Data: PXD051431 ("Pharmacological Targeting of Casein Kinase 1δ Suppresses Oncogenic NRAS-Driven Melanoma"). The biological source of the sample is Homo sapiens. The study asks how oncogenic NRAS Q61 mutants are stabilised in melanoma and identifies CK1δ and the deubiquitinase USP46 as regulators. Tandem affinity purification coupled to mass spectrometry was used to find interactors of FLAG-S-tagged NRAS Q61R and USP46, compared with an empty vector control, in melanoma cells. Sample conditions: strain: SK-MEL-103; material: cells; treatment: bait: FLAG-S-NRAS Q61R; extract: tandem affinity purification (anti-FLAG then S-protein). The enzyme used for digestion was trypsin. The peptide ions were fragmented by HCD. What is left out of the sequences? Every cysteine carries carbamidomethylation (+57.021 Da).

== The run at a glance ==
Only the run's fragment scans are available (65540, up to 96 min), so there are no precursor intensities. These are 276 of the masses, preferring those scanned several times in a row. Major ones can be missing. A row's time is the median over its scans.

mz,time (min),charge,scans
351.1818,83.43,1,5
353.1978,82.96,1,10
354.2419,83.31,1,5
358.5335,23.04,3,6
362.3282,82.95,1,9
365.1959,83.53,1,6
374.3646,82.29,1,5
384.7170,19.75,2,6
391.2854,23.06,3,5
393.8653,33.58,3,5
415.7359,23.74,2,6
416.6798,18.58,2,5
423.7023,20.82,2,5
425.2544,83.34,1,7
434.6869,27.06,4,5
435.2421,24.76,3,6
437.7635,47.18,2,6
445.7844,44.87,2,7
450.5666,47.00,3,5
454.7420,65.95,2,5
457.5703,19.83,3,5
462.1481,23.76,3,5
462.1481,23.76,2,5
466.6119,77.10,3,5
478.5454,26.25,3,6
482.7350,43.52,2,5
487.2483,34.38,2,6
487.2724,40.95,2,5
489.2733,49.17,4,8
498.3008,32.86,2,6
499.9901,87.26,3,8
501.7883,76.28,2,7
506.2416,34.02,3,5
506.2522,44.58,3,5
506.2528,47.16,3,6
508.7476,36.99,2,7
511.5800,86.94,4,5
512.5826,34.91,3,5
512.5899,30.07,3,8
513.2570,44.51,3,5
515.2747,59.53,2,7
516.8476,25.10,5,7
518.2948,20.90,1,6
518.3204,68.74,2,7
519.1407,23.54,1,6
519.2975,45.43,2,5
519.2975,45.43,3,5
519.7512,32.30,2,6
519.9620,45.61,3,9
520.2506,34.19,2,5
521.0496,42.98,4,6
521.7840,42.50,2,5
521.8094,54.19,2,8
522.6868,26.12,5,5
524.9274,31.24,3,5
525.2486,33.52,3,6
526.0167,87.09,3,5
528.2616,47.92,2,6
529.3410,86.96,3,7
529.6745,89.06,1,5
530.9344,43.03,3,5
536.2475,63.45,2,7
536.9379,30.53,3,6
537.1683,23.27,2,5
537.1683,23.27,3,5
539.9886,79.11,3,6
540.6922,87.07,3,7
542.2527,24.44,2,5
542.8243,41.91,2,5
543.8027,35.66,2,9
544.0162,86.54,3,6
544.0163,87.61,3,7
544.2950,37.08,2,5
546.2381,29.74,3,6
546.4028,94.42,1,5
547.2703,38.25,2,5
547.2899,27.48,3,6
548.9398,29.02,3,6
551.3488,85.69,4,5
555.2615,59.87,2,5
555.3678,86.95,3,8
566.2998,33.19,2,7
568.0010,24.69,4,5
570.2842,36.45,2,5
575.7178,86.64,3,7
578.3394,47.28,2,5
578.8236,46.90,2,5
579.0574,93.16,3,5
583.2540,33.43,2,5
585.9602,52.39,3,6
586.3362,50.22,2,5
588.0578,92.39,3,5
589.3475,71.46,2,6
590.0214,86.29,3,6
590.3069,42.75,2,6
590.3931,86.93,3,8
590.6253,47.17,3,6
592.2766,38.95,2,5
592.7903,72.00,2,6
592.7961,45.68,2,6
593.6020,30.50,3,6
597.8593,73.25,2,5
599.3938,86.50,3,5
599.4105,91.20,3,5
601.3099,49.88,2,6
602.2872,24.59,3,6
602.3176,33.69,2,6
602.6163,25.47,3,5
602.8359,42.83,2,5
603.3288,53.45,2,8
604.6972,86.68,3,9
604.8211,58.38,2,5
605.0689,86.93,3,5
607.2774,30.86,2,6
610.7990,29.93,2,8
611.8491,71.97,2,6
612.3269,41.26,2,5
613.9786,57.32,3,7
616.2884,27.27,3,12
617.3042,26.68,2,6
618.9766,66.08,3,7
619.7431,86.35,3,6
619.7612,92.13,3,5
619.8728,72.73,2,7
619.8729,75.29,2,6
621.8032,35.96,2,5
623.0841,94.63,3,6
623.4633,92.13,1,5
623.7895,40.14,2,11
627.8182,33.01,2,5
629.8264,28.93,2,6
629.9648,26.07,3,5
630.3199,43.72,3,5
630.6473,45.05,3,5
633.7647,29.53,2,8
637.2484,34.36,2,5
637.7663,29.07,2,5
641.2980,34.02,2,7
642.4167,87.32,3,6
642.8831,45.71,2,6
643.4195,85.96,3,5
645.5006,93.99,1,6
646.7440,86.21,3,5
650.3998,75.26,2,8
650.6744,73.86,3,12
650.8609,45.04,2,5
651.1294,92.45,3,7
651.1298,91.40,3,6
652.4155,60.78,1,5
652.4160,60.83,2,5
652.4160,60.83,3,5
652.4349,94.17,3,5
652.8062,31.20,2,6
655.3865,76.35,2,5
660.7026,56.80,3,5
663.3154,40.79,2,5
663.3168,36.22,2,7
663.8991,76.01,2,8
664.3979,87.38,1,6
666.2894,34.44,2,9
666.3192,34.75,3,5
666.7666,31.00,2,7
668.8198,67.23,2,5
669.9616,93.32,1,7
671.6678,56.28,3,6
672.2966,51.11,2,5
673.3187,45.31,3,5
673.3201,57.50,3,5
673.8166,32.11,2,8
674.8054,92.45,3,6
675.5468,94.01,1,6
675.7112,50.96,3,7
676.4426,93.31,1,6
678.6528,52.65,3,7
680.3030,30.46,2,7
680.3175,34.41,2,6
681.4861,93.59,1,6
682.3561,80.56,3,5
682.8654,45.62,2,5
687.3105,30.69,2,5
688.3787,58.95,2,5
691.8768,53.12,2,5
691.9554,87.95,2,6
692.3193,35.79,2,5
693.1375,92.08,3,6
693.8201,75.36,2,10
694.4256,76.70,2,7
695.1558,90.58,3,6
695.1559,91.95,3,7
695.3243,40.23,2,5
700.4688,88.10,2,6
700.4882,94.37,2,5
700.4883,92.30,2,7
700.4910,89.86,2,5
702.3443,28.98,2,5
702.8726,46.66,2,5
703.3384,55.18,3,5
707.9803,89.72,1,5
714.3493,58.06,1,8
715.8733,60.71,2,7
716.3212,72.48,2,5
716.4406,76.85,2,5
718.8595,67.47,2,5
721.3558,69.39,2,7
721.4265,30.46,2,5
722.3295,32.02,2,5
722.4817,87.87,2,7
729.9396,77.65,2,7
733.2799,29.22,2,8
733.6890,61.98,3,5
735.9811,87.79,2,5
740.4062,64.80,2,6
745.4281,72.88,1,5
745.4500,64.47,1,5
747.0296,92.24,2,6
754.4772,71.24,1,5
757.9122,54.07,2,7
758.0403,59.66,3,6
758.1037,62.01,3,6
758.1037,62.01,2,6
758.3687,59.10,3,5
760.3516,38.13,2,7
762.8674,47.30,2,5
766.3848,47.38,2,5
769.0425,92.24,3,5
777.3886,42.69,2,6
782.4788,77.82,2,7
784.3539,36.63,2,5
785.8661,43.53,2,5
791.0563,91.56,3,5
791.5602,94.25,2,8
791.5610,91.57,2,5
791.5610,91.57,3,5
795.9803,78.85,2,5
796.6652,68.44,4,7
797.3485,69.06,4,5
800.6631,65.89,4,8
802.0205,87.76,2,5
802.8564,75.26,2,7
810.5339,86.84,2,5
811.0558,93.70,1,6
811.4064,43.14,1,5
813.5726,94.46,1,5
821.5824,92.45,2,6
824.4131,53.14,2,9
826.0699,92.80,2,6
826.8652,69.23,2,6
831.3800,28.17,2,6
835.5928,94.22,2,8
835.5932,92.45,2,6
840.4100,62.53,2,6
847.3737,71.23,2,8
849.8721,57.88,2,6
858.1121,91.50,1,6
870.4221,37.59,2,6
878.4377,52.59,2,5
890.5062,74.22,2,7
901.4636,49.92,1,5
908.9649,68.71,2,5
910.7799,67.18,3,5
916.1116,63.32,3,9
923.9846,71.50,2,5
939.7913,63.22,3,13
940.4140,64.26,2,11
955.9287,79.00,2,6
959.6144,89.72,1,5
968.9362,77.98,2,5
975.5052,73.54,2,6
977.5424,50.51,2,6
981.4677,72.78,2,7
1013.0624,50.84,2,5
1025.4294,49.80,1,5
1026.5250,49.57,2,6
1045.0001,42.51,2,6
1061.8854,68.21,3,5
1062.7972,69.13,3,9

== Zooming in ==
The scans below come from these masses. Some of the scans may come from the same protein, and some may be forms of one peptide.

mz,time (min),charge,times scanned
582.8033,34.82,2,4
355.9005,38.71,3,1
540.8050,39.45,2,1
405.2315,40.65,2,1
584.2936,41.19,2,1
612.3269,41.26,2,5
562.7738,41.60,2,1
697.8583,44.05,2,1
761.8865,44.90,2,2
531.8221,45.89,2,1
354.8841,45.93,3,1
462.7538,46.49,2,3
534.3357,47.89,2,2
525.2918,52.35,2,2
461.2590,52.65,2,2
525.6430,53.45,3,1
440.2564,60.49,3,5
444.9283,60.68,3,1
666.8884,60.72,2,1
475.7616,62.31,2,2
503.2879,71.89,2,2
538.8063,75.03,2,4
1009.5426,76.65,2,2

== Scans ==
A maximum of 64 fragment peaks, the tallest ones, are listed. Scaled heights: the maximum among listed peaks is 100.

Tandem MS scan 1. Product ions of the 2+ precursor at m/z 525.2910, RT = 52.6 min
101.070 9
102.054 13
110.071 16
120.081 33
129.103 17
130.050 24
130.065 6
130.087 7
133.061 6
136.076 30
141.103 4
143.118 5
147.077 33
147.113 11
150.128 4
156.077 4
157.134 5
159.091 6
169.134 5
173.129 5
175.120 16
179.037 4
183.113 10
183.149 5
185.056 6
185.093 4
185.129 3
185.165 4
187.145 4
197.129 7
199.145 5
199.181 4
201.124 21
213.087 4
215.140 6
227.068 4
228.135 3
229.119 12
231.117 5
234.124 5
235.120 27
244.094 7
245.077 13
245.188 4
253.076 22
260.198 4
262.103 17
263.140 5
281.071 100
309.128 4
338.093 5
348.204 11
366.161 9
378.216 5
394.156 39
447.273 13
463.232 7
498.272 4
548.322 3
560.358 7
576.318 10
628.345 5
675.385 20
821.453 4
Annotation: y1 at 147.08; y2 at 262.10; y7 at 821.45; b2 at 229.12; b4 at 463.23; b5 at 576.32; b6 at 675.39; y1-NH3 at 130.05; y2-H2O at 244.09; y2-NH3 at 245.08; a2 at 201.12; a5 at 548.32; internal PHL at 348.20; internal PHLV at 447.27; internal PHLVL at 560.36; Q immonium at 101.07; H immonium at 110.07
Candidate peptides: {"LDPHLVLDQ": "high, 99%"}

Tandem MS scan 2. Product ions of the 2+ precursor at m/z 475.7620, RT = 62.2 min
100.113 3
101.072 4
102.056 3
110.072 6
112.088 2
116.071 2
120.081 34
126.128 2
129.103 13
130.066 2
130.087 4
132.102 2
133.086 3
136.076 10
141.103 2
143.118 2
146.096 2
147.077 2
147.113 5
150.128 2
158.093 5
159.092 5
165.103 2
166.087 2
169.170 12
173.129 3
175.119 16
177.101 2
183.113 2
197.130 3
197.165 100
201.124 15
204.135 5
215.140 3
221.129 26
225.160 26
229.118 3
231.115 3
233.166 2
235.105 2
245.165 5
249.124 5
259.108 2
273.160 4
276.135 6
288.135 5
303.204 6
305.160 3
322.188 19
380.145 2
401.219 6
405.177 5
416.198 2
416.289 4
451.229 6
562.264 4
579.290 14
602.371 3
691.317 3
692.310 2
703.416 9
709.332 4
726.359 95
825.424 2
Annotation: y1 at 175.12; y2 at 322.19; y3 at 451.23; y4 at 579.29; y5 at 726.36; y6 at 825.42; b2 at 225.16; y1-NH3 at 158.09; y2-NH3 at 305.16; y4-NH3 at 562.26; y5-NH3 at 709.33; a2 at 197.17; internal FQ at 276.14; internal FQE at 405.18; Q immonium at 101.07; E immonium at 102.06; R-NH3 immonium at 112.09; F immonium at 120.08
Candidate peptides: {"[+26.0157]-VVFQEFR": "fairly high, 85%"}

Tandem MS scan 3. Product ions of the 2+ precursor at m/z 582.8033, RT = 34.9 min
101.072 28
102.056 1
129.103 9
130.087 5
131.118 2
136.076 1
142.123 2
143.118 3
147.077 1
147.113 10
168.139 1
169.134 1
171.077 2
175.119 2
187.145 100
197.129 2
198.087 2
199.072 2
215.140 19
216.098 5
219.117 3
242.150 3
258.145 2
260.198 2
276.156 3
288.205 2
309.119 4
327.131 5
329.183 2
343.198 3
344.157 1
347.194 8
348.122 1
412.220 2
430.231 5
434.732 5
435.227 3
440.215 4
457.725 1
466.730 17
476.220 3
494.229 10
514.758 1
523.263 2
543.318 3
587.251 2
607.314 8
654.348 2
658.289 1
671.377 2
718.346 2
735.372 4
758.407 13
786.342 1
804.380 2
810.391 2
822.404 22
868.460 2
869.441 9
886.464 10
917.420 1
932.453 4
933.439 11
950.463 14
Annotation: y1 at 147.11; y2 at 276.16; y3 at 347.19; y4 at 494.23; y5 at 607.31; y6 at 735.37; y7 at 822.40; y8 at 950.46; b2 at 215.14; b3 at 343.20; b4 at 430.23; b6 at 671.38; y1-H2O at 129.10; y1-NH3 at 130.09; y2-H2O at 258.15; y3-H2O at 329.18; y4-H2O at 476.22; y5-CH4SO at 543.32; y6-NH3 at 718.35; y7-CH4SO at 758.41; y8-CH4SO at 886.46; y8-H2O at 932.45; y8-NH3 at 933.44; y8-H2O++ at 466.73; b2-H2O at 197.13; b4-H2O at 412.22; b6-NH3 at 654.35; a2 at 187.15; internal QS-H2O at 198.09; internal QS at 216.10; internal LQ at 242.15; internal QSQ at 344.16; internal M[+15.9949]AE at 348.12; Q immonium at 101.07; E immonium at 102.06
Candidate peptides: {"TLQSQLM[+15.9949]AEK": "high, 99%"}

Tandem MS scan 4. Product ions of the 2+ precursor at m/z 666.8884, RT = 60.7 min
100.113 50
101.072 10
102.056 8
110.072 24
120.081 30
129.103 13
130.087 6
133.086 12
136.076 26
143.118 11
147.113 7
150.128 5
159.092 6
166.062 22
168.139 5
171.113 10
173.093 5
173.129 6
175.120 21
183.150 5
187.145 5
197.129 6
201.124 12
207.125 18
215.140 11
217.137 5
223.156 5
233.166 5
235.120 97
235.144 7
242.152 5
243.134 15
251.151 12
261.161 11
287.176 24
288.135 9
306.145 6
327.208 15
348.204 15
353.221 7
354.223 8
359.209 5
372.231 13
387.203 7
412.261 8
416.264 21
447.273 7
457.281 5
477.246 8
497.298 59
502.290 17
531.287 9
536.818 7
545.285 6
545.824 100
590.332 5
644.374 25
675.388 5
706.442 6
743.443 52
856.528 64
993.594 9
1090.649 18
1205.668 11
Annotation: nothing assigned
Candidate peptides: no reliable match

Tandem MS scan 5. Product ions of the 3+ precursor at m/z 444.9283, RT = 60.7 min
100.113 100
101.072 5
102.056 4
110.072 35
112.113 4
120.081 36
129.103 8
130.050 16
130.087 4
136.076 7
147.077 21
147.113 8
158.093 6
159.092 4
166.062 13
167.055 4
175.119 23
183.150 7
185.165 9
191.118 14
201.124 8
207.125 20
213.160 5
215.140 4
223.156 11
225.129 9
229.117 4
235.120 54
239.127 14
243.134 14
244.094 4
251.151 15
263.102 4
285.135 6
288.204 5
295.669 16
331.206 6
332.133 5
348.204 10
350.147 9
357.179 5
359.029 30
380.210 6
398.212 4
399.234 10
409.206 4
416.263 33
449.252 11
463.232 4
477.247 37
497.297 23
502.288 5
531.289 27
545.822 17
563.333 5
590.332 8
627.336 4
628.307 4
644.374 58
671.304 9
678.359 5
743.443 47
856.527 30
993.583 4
Annotation: nothing assigned
Candidate peptides: unknown

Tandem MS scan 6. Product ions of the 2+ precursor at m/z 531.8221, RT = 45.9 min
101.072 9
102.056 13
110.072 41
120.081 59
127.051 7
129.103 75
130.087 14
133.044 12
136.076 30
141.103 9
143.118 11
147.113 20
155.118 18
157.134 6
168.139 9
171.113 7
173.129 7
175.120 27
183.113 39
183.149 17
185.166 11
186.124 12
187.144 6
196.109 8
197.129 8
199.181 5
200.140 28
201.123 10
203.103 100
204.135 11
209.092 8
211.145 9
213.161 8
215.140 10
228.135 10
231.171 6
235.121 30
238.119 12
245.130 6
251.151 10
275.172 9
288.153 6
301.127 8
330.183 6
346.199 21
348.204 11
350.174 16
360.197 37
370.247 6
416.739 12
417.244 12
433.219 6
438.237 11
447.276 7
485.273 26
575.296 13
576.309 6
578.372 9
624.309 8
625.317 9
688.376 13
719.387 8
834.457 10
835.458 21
Annotation: y2 at 231.17; y5 at 578.37; b4 at 370.25; b5 at 485.27; b7 at 719.39; b7++ at 360.20; b8++ at 416.74; y2-H2O at 213.16; a2 at 101.07; H immonium at 110.07; b8++ 13C at 417.24
Candidate peptides: {"AGKLDPHLVL": "very low, 35%"}

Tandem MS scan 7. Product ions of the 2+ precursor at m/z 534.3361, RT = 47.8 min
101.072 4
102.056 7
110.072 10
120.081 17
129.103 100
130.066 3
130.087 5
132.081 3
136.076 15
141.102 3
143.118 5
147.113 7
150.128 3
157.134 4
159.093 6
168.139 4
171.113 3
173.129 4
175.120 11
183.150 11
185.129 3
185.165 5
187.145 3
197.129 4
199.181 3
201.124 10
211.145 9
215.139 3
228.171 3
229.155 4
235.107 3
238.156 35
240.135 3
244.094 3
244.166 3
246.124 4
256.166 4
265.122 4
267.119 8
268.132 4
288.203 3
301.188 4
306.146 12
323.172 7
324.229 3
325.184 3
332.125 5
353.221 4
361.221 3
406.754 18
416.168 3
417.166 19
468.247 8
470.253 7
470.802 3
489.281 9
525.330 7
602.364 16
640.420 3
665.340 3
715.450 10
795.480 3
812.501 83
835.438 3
Annotation: y1 at 175.12; y3 at 361.22; y4 at 489.28; y5 at 602.36; y6 at 715.45; y7 at 812.50; y7++ at 406.75; y8++ at 470.80; b2 at 256.17; b3 at 353.22; y7-NH3 at 795.48; b2-H2O at 238.16; a2 at 228.17; prec-H2O++ at 525.33; internal PLL at 324.23; Q immonium at 101.07
Candidate peptides: {"[+27.9949]-VKPLLQVSR": "fairly high, 85%"}

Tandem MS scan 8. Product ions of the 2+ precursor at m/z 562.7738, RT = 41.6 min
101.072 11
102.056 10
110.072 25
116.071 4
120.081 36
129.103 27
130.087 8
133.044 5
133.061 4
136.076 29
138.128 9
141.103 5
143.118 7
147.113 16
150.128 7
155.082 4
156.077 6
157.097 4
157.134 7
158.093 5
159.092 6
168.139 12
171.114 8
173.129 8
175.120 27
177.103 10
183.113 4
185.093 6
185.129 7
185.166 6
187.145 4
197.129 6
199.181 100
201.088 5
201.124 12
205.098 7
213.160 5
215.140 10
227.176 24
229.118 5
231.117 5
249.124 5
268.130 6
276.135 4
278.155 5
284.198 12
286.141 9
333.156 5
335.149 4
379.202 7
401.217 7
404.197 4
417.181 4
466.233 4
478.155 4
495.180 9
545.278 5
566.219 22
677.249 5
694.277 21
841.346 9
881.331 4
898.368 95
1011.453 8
Annotation: y1 at 175.12; y2 at 335.15; y3 at 495.18; y4 at 566.22; y5 at 694.28; y6 at 841.35; y7 at 898.37; y8 at 1011.45; b2 at 227.18; b3 at 284.20; y1-NH3 at 158.09; y3-NH3 at 478.16; y5-NH3 at 677.25; a2 at 199.18; internal IG-CO at 143.12; internal IG at 171.11; internal GF-CO at 177.10; internal GF at 205.10; internal FQ at 276.14; internal GFQ at 333.16; internal GFQA at 404.20; Q immonium at 101.07; F immonium at 120.08; C(cam) immonium at 133.04
Candidate peptides: {"IIGFQACCR": "high, 99%"}

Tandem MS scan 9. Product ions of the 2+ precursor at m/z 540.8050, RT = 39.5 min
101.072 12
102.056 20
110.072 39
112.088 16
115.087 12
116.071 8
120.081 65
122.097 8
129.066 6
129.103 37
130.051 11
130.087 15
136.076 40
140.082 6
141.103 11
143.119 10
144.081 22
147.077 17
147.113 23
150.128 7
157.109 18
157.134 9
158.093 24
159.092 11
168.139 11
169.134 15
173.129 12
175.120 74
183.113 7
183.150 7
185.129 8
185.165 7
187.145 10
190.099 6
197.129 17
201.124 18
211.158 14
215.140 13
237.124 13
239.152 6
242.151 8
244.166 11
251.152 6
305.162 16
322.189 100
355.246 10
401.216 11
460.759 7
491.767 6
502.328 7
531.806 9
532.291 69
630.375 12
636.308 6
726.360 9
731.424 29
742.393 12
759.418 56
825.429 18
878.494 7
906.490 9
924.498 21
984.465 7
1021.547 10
Against scan 2, the neutral mass is about 130.09 Da heavier. Recurring here: that scan's y1, y2, y5 and y6. Moved by the same mass: scan 2's b2 to 355.25 (b3 here).
Annotation: y1 at 175.12; y2 at 322.19; y5 at 726.36; y6 at 825.43; y7 at 924.50; b3 at 355.25; b5 at 630.38; b6 at 759.42; b7 at 906.49; y1-H2O at 157.11; y1-NH3 at 158.09; y2-NH3 at 305.16; b2-NH3 at 239.15; b6-NH3 at 742.39; a6 at 731.42; a7 at 878.49; prec-NH3++ at 532.29; Q immonium at 101.07; E immonium at 102.06; R-NH3 immonium at 112.09; F immonium at 120.08
Candidate peptides: {"RVVFQEFR": "high, 99%"}

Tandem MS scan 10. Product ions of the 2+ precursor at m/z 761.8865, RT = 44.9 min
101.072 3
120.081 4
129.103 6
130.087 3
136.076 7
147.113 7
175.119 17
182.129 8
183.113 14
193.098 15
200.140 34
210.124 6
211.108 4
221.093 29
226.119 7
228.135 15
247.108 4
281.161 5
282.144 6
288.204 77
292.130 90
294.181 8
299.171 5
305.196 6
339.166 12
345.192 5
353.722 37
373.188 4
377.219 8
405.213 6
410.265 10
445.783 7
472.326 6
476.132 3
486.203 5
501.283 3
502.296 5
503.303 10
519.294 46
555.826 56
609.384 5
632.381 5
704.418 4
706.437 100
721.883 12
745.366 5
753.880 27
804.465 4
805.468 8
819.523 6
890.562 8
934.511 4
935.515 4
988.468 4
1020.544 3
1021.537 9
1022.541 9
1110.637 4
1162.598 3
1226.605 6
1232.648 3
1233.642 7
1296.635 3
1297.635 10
Annotation: y1 at 147.11; y2 at 294.18; y5 at 519.29; y6 at 632.38; y8 at 804.47; y10 at 1020.54; b2 at 228.14; b3 at 299.17; y1-H2O at 129.10; y1-NH3 at 130.09; y4-NH3 at 405.21; b2-H2O at 210.12; b2-NH3 at 211.11; b3-H2O at 281.16; b3-NH3 at 282.14; b4-NH3 at 339.17; b5-NH3 at 486.20; a1 at 101.07; a2 at 200.14; internal PGA at 226.12; internal PGAF at 373.19; F immonium at 120.08
Candidate peptides: {"QVAGM[+15.9949]SETALPGAFK": "high, 99%"}

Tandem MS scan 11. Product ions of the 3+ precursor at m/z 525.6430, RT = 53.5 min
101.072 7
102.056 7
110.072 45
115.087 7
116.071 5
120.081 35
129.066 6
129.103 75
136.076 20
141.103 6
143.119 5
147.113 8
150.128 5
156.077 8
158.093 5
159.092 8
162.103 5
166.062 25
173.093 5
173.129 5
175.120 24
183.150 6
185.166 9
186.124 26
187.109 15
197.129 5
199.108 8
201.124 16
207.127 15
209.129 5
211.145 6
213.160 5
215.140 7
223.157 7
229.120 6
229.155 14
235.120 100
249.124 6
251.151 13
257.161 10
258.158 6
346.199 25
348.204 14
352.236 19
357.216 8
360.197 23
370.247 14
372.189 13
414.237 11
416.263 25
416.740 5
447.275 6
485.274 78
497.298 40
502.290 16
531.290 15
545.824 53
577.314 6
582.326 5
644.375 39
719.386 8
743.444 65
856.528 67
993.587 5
Annotation: y1 at 175.12; y3 at 416.26; y4 at 531.29; y5 at 644.38; y6 at 743.44; y7 at 856.53; y8 at 993.59; y8++ at 497.30; y9++ at 545.82; b2 at 129.07; b3 at 257.16; b4 at 370.25; b5 at 485.27; b6 at 582.33; b7 at 719.39; b7++ at 360.20; b8++ at 416.74; y1-NH3 at 158.09; b4-H2O at 352.24; a2 at 101.07; internal LV-CO at 185.17; internal GK at 186.12; internal LD-CO at 201.12; internal PH-CO at 207.13; internal LV at 213.16; internal HL-CO at 223.16; internal LD at 229.12; internal PH at 235.12; internal HL at 251.15; internal PHL at 348.20; internal KLD at 357.22; internal GKLD at 414.24; internal PHLV at 447.28; H immonium at 110.07
Candidate peptides: {"AGKLDPHLVLDQLR": "high, 99%"}

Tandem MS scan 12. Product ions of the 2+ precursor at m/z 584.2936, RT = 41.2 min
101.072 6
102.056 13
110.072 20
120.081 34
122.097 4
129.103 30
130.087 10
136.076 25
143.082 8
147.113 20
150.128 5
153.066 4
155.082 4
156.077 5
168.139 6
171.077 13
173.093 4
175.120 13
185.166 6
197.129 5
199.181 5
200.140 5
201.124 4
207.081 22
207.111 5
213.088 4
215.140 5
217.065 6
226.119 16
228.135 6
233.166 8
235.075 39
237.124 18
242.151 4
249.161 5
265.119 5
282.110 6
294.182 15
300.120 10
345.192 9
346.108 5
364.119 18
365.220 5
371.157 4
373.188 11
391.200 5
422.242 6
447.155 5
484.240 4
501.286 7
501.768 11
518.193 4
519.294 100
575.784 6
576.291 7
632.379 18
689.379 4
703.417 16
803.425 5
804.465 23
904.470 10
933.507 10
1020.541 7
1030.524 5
Against scan 10, this peptide measures about 355.19 Da lighter. The peaks in common include that scan's y1, y2, y5, y6, y8 and y10.
Annotation: y1 at 147.11; y2 at 294.18; y3 at 365.22; y4 at 422.24; y5 at 519.29; y6 at 632.38; y7 at 703.42; y8 at 804.47; y9 at 933.51; y10 at 1020.54; b2 at 235.08; b3 at 364.12; y1-H2O at 129.10; y1-NH3 at 130.09; y10-H2O++ at 501.77; b2-CH4SO at 171.08; b2-H2O at 217.07; b3-CH4SO at 300.12; b3-H2O at 346.11; b4-H2O at 447.16; b5-H2O at 518.19; a2 at 207.08; prec-NH3++ at 575.78; internal PG at 155.08; internal TA at 173.09; internal PGA at 226.12; internal PGAF at 373.19; E immonium at 102.06; F immonium at 120.08
Candidate peptides: {"M[+15.9949]SETALPGAFK": "high, 99%"}

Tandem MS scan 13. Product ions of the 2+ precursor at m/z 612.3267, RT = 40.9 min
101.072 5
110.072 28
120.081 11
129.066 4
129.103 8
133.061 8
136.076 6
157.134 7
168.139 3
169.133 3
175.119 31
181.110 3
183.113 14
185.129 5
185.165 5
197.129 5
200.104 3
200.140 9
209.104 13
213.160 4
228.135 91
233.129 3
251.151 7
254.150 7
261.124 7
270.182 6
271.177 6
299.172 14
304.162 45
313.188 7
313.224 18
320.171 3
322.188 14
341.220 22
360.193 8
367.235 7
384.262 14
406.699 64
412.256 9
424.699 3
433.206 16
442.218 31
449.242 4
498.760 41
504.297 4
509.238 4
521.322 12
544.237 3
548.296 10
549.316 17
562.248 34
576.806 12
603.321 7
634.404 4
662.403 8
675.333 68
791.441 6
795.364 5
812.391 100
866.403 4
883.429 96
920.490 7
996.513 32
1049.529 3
Annotation: y1 at 175.12; y2 at 304.16; y3 at 433.21; y4 at 562.25; y5 at 675.33; y6 at 812.39; y6++ at 406.70; y7 at 883.43; y7++ at 442.22; y8 at 996.51; y8++ at 498.76; y9++ at 548.30; y10++ at 576.81; b2 at 129.07; b3 at 228.14; b4 at 341.22; b5 at 412.26; b6 at 549.32; b7 at 662.40; b8 at 791.44; b9 at 920.49; b10 at 1049.53; y4-H2O at 544.24; y6-NH3 at 795.36; y7-NH3 at 866.40; a2 at 101.07; a3 at 200.14; a4 at 313.22; a5 at 384.26; a6 at 521.32; a7 at 634.40; prec-H2O++ at 603.32; internal LA-CO at 157.13; internal AH-CO at 181.11; internal LA at 185.13; internal VL-CO at 185.17; internal AH at 209.10; internal VL at 213.16; internal HL at 251.15; internal GVL at 270.18; internal LAH at 322.19; internal HLEE at 509.24; H immonium at 110.07
Candidate peptides: {"AGVLAHLEEER": "high, 99%"}

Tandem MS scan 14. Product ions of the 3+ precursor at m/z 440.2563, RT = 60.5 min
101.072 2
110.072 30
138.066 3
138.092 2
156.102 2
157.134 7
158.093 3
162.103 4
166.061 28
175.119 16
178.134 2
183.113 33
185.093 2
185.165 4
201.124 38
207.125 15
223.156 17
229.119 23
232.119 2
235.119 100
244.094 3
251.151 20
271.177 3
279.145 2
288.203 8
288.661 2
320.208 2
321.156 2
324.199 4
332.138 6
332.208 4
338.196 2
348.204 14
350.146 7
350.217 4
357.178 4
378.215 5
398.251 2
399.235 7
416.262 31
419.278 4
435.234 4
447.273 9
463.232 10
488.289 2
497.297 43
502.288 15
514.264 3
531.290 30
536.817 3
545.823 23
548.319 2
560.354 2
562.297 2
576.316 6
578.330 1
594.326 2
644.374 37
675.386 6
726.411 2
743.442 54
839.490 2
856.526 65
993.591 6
Compared with scan 11, the neutral mass is about 256.16 Da lighter. Recurring here: scan 11's y3, y4, y5, y6, y7, y8, y8++ and y9++. Shifted by that mass, divided by the ion's charge: scan 11's b5 to 229.12 (b2 here), b7 to 463.23 (b4 here), b7++ to 232.12 (b4++ here), b8++ to 288.66 (b5++ here).
Annotation: y1 at 175.12; y2 at 288.20; y3 at 416.26; y4 at 531.29; y5 at 644.37; y6 at 743.44; y7 at 856.53; y8 at 993.59; y8++ at 497.30; y9++ at 545.82; b2 at 229.12; b4 at 463.23; b4++ at 232.12; b5 at 576.32; b5++ at 288.66; b6 at 675.39; b6++ at 338.20; y1-NH3 at 158.09; y2-NH3 at 271.18; y3-H2O at 398.25; y3-NH3 at 399.24; y4-NH3 at 514.26; y6-NH3 at 726.41; y8-H2O++ at 488.29; y9-H2O++ at 536.82; y10-H2O++ at 594.33; a2 at 201.12; a4 at 435.23; a5 at 548.32; internal PH-CO at 207.13; internal HL-CO at 223.16; internal PH at 235.12; internal DQ at 244.09; internal HL at 251.15; internal PHL at 348.20; internal DPH at 350.15; internal HLV at 350.22; internal LDQ at 357.18; internal PHLV at 447.27; internal PHLVL at 560.35; Q immonium at 101.07; H immonium at 110.07
Candidate peptides: {"LDPHLVLDQLR": "high, 99%"}

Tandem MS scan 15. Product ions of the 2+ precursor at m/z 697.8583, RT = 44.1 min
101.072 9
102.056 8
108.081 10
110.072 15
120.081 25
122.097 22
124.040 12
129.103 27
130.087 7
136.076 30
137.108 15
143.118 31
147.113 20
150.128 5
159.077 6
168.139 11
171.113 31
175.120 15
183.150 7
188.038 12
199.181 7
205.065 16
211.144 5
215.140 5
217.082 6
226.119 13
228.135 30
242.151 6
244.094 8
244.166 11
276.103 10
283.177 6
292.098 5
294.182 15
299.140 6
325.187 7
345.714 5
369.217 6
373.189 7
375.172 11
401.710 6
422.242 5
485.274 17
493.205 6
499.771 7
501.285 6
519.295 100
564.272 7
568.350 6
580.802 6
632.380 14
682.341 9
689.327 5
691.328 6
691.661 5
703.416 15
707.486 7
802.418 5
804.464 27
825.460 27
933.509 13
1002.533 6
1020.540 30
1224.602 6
Compared with scan 10, the neutral mass is about 128.06 Da lighter. Recurring here: scan 10's y1, y2, y5, y6, y8 and y10. Moved by the same mass: scan 10's b3 to 171.11 (b2 here).
Annotation: y1 at 147.11; y2 at 294.18; y4 at 422.24; y5 at 519.30; y6 at 632.38; y7 at 703.42; y8 at 804.46; y9 at 933.51; y10 at 1020.54; y12 at 1224.60; b2 at 171.11; b3 at 228.14; b4 at 375.17; y1-H2O at 129.10; y1-NH3 at 130.09; y10-H2O at 1002.53; a2 at 143.12; internal LP-CO at 183.15; internal GM[+15.9949] at 205.07; internal LP at 211.14; internal SE at 217.08; internal PGA at 226.12; internal AGM[+15.9949] at 276.10; internal GM[+15.9949]S at 292.10; internal PGAF at 373.19; E immonium at 102.06; F immonium at 120.08
Candidate peptides: {"VAGM[+15.9949]SETALPGAFK": "high, 99%"}

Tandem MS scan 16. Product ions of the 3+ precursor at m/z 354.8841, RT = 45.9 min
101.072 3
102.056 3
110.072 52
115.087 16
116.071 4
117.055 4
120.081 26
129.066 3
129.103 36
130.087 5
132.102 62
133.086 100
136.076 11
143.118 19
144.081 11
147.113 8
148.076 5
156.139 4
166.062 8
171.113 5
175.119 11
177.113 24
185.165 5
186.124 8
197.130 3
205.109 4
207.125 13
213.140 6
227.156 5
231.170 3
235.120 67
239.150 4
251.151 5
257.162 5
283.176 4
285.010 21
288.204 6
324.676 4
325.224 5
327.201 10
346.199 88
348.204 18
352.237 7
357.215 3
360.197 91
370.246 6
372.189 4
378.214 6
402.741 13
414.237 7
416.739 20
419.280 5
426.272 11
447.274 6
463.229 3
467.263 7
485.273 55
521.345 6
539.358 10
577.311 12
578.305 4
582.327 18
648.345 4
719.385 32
Against scan 11, this peptide measures about 512.28 Da lighter. Recurring here: that scan's b2, b3, b4, b5, b6, b7, b7++ and b8++. Shifted by that mass: scan 11's y5 to 132.10 (y1 here), y6 to 231.17 (y2 here).
Annotation: y1 at 132.10; y2 at 231.17; b2 at 129.07; b3 at 257.16; b4 at 370.25; b5 at 485.27; b6 at 582.33; b7 at 719.39; b7++ at 360.20; b8++ at 416.74; b3-H2O at 239.15; b4-H2O at 352.24; b4-NH3++ at 177.11; b5-H2O at 467.26; a2 at 101.07; internal PHL at 348.20; internal KLD at 357.22; internal GKLD at 414.24; internal PHLV at 447.27; internal LDPH at 463.23; H immonium at 110.07
Candidate peptides: {"AGKLDPHLVL": "high, 99%"}

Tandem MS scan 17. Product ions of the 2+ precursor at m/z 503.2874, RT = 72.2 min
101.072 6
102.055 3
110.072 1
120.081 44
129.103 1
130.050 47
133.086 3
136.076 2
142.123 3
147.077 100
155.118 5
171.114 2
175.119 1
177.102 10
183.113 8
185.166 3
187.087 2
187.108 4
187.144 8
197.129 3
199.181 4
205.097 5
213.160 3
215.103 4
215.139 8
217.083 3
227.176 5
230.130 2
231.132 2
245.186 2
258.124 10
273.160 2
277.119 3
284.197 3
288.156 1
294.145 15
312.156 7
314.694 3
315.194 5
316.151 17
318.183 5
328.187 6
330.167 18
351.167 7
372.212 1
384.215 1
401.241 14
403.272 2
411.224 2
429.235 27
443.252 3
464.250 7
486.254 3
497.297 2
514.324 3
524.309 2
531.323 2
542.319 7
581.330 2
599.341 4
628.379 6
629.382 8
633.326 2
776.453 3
Annotation: y1 at 147.08; y2 at 294.15; y3 at 351.17; y4 at 464.25; b2 at 215.14; b3 at 330.17; b4 at 429.24; b5 at 542.32; y1-NH3 at 130.05; y2-NH3 at 277.12; b2-H2O at 197.13; b3-H2O at 312.16; b4-H2O at 411.22; b5-H2O at 524.31; a2 at 187.14; a4 at 401.24; a5 at 514.32; internal IG at 171.11; internal GF-CO at 177.10; internal VI-CO at 185.17; internal DV-CO at 187.11; internal II-CO at 199.18; internal GF at 205.10; internal VI at 213.16; internal DV at 215.10; internal TD at 217.08; internal II at 227.18; internal IIG at 284.20; internal TDV at 316.15; internal IGF at 318.18; internal DVI at 328.19; Q immonium at 101.07; F immonium at 120.08
Candidate peptides: {"ITDVIIGFQ": "high, 99%"}

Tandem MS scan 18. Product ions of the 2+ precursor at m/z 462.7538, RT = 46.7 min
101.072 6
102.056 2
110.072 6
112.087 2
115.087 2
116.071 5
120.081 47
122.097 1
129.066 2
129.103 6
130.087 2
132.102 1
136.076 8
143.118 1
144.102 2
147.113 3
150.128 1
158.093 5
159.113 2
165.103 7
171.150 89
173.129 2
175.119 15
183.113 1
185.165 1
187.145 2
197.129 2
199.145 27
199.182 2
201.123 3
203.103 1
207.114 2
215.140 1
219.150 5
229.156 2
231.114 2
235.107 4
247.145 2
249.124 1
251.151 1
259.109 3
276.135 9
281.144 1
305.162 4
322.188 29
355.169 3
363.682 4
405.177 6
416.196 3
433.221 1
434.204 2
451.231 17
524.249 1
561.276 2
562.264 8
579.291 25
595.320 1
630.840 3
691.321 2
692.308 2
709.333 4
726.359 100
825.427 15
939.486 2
Compared with scan 2, this peptide measures about 26.02 Da lighter. The peaks in common include scan 2's y1, y2, y3, y4, y5 and y6. Moved by the same mass: that scan's b2 to 199.15.
Annotation: y1 at 175.12; y2 at 322.19; y3 at 451.23; y4 at 579.29; y5 at 726.36; y5++ at 363.68; y6 at 825.43; b2 at 199.15; y1-NH3 at 158.09; y2-NH3 at 305.16; y3-H2O at 433.22; y3-NH3 at 434.20; y4-H2O at 561.28; y4-NH3 at 562.26; y4-H2O++ at 281.14; y5-NH3 at 709.33; y5-NH3++ at 355.17; a2 at 171.15; internal VF-CO at 219.15; internal VF at 247.15; internal FQ at 276.14; internal FQE at 405.18; Q immonium at 101.07; E immonium at 102.06; R-NH3 immonium at 112.09; F immonium at 120.08
Candidate peptides: {"VVFQEFR": "high, 99%"}

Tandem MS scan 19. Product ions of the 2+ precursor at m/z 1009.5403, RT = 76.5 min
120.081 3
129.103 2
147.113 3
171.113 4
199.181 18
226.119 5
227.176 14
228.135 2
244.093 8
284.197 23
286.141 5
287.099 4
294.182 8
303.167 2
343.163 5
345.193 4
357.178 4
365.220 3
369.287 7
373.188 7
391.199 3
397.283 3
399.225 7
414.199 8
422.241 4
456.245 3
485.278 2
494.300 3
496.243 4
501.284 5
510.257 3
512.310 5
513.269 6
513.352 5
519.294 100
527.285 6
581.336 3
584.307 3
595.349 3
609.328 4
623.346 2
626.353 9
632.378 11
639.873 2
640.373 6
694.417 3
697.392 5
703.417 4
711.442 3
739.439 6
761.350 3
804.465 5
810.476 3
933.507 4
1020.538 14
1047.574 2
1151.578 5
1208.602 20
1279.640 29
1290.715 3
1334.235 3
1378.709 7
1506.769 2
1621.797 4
Compared with scan 10, this peptide measures about 495.31 Da heavier. Recurring here: scan 10's y1, y2, y5, y6, y8 and y10.
Annotation: y1 at 147.11; y2 at 294.18; y3 at 365.22; y4 at 422.24; y5 at 519.29; y6 at 632.38; y7 at 703.42; y8 at 804.47; y9 at 933.51; y10 at 1020.54; y11 at 1151.58; y12 at 1208.60; y13 at 1279.64; y14 at 1378.71; y15 at 1506.77; y16 at 1621.80; b2 at 227.18; b3 at 284.20; b4 at 397.28; b5 at 512.31; b6 at 640.37; b7 at 739.44; b8 at 810.48; y1-H2O at 129.10; b5-H2O at 494.30; b6-NH3 at 623.35; a2 at 199.18; a4 at 369.29; a7 at 711.44; internal IG at 171.11; internal PGA at 226.12; internal QV at 228.14; internal DQ at 244.09; internal GLD at 286.14; internal DQV at 343.16; internal LDQ at 357.18; internal PGAF at 373.19; internal IGLD at 399.23; internal GLDQ at 414.20; internal LDQV at 456.25; F immonium at 120.08
Candidate peptides: {"IIGLDQVAGMSETALPGAFK": "high, 99%"}

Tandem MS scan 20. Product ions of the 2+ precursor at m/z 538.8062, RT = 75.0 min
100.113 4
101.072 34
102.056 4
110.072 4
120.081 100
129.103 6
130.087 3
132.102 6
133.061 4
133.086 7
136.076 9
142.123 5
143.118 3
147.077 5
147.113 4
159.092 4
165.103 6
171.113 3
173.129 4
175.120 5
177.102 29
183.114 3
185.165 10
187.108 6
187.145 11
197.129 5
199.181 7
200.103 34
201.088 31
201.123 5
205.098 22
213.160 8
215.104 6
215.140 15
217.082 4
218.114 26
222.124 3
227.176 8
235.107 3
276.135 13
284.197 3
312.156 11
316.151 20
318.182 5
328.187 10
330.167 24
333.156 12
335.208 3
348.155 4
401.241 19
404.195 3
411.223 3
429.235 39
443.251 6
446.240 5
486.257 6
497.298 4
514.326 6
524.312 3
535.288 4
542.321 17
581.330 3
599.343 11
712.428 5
Against scan 17, the neutral mass is about 71.04 Da heavier. Recurring here: that scan's b2, b3, b4 and b5. Moved by the same mass: scan 17's y1 to 218.11 (y2 here), y4 to 535.29 (y5 here).
Annotation: y2 at 218.11; y5 at 535.29; b2 at 215.14; b3 at 330.17; b4 at 429.24; b5 at 542.32; b7 at 712.43; y2-H2O at 200.10; y2-NH3 at 201.09; y3-NH3 at 348.16; y4-H2O at 404.20; b2-H2O at 197.13; b3-H2O at 312.16; b4-H2O at 411.22; b5-H2O at 524.31; a2 at 187.15; a4 at 401.24; a5 at 514.33; internal IG-CO at 143.12; internal IG at 171.11; internal GF-CO at 177.10; internal VI-CO at 185.17; internal DV-CO at 187.11; internal II-CO at 199.18; internal GF at 205.10; internal VI at 213.16; internal DV at 215.10; internal TD at 217.08; internal II at 227.18; internal FQ at 276.14; internal IIG at 284.20; internal TDV at 316.15; internal IGF at 318.18; internal DVI at 328.19; internal GFQ at 333.16; internal IGFQ at 446.24; Q immonium at 101.07; F immonium at 120.08
Candidate peptides: {"ITDVIIGFQA": "high, 99%"}

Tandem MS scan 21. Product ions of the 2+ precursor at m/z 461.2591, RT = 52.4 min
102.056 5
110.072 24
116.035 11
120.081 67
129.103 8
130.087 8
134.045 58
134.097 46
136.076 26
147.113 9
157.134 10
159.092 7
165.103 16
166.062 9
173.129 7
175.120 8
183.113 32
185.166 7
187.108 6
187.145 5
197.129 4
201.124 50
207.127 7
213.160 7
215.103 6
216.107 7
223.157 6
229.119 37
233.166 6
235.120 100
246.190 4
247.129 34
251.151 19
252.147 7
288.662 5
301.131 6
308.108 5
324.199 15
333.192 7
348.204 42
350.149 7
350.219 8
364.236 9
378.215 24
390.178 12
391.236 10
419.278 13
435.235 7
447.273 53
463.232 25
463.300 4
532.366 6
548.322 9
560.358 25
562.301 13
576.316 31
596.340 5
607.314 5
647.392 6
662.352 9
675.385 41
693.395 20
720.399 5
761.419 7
Relative to scan 1, this peptide measures about 128.06 Da lighter. Shared peaks include that scan's b2, b4, b5 and b6. Shifted by that mass: scan 1's y2 to 134.05 (y1 here), y7 to 693.40 (y6 here).
Annotation: y1 at 134.05; y2 at 247.13; y5 at 596.34; y6 at 693.40; b2 at 229.12; b4 at 463.23; b5 at 576.32; b5++ at 288.66; b6 at 675.39; y1-H2O at 116.04; a2 at 201.12; a4 at 435.24; a5 at 548.32; a6 at 647.39; internal PHL at 348.20; internal DPH at 350.15; internal HLV at 350.22; internal PHLV at 447.27; internal PHLVL at 560.36; H immonium at 110.07
Candidate peptides: {"LDPHLVLD": "high, 99%"}

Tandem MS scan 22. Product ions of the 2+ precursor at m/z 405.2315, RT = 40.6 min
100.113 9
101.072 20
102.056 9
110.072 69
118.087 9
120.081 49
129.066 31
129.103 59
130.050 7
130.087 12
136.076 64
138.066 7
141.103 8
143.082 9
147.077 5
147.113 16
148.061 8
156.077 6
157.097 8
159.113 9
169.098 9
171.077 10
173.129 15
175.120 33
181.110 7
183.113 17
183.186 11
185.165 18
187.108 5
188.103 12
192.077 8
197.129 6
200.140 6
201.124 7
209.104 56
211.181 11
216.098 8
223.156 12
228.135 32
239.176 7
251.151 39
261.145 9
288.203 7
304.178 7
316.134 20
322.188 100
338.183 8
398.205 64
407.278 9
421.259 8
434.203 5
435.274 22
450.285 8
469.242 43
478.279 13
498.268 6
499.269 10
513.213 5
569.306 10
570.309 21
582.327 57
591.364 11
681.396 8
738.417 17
Against scan 13, the neutral mass is about 414.19 Da lighter. The peaks in common include that scan's b2 and b3. Moved by the same mass: that scan's y4 to 148.06 (y1 here), y5 to 261.15 (y2 here), y6 to 398.21 (y3 here), y7 to 469.24 (y4 here), y8 to 582.33 (y5 here).
Annotation: y1 at 148.06; y2 at 261.15; y3 at 398.21; y4 at 469.24; y5 at 582.33; y6 at 681.40; y7 at 738.42; b2 at 129.07; b3 at 228.14; y1-H2O at 130.05; a2 at 101.07; a3 at 200.14; internal LAH at 322.19; internal VLAH at 421.26; internal LAHL at 435.27; E immonium at 102.06; H immonium at 110.07
Candidate peptides: {"AGVLAHLE": "high, 99%"}

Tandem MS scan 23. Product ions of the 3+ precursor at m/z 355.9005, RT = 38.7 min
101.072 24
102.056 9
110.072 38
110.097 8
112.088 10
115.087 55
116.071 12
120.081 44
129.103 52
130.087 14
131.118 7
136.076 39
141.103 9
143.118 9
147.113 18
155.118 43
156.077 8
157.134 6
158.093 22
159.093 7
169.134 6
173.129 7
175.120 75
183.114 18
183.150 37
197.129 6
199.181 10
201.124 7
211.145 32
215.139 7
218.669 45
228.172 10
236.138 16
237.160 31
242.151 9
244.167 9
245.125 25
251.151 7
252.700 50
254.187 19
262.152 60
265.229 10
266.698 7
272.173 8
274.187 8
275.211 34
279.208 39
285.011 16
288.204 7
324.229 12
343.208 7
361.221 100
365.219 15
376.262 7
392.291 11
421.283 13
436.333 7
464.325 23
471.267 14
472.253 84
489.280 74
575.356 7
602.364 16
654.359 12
Relative to scan 7, the neutral mass is about 1.98 Da lighter. The peaks in common include that scan's y1, y3, y4 and y5. Moved by the same mass: that scan's b2 to 254.19.
Annotation: y1 at 175.12; y2 at 262.15; y3 at 361.22; y4 at 489.28; y5 at 602.36; b2 at 254.19; b4 at 464.33; y1-NH3 at 158.09; y2-NH3 at 245.13; y3-H2O at 343.21; y4-H2O at 471.27; y4-NH3 at 472.25; y4-H2O++ at 236.14; b2-NH3 at 237.16; internal PLL at 324.23; Q immonium at 101.07; R-NH3 immonium at 112.09
Candidate peptides: {"[+26.0157]-VKPLLQVSR": "medium, 65%"}

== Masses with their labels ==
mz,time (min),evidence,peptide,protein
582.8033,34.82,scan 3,TLQSQLM[+15.9949]AEK,MYH9
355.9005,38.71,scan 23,[+26.0157]-VKPLLQVSR (uncertain),"MYH9, if the peptide is right"
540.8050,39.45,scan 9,RVVFQEFR,MYH9
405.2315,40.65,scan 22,AGVLAHLE,MYH9 (or a close relative)
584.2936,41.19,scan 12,M[+15.9949]SETALPGAFK,MYH9
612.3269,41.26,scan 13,AGVLAHLEEER,MYH9 (or a close relative)
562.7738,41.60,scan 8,IIGFQACCR,MYH9
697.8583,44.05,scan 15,VAGM[+15.9949]SETALPGAFK,MYH9
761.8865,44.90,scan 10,QVAGM[+15.9949]SETALPGAFK,MYH9
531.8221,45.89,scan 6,AGKLDPHLVL (only a guess),"MYH9 (or a close relative), if the peptide is right"
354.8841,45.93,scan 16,AGKLDPHLVL,MYH9 (or a close relative)
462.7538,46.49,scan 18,VVFQEFR,MYH9
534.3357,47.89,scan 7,[+27.9949]-VKPLLQVSR,MYH9
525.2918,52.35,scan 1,LDPHLVLDQ,MYH9 (or a close relative)
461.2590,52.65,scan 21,LDPHLVLD,MYH9 (or a close relative)
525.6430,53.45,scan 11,AGKLDPHLVLDQLR,MYH9 (or a close relative)
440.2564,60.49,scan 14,LDPHLVLDQLR,MYH9 (or a close relative)
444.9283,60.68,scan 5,unlabelled,-
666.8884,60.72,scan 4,unlabelled,-
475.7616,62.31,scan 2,[+26.0157]-VVFQEFR,MYH9
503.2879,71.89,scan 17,ITDVIIGFQ,MYH9
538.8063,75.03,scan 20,ITDVIIGFQA,MYH9
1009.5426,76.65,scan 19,IIGLDQVAGMSETALPGAFK,MYH9

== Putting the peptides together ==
- Scans 1, 2, 3, 7, 8, 9, 10, 11, 12, 13, 14, 15, 16, 17, 18, 19, 20, 21 and 22: 18 peptides of Myosin-9 (MYH9, P35579). These scans cover residues 618-637, 680-693, 711-718, 765-775, 779-791, 834-842 and 873-882 of its 1960 residues. 7 of the peptides could also come from a close relative. Scans 6 and 23 may belong here too.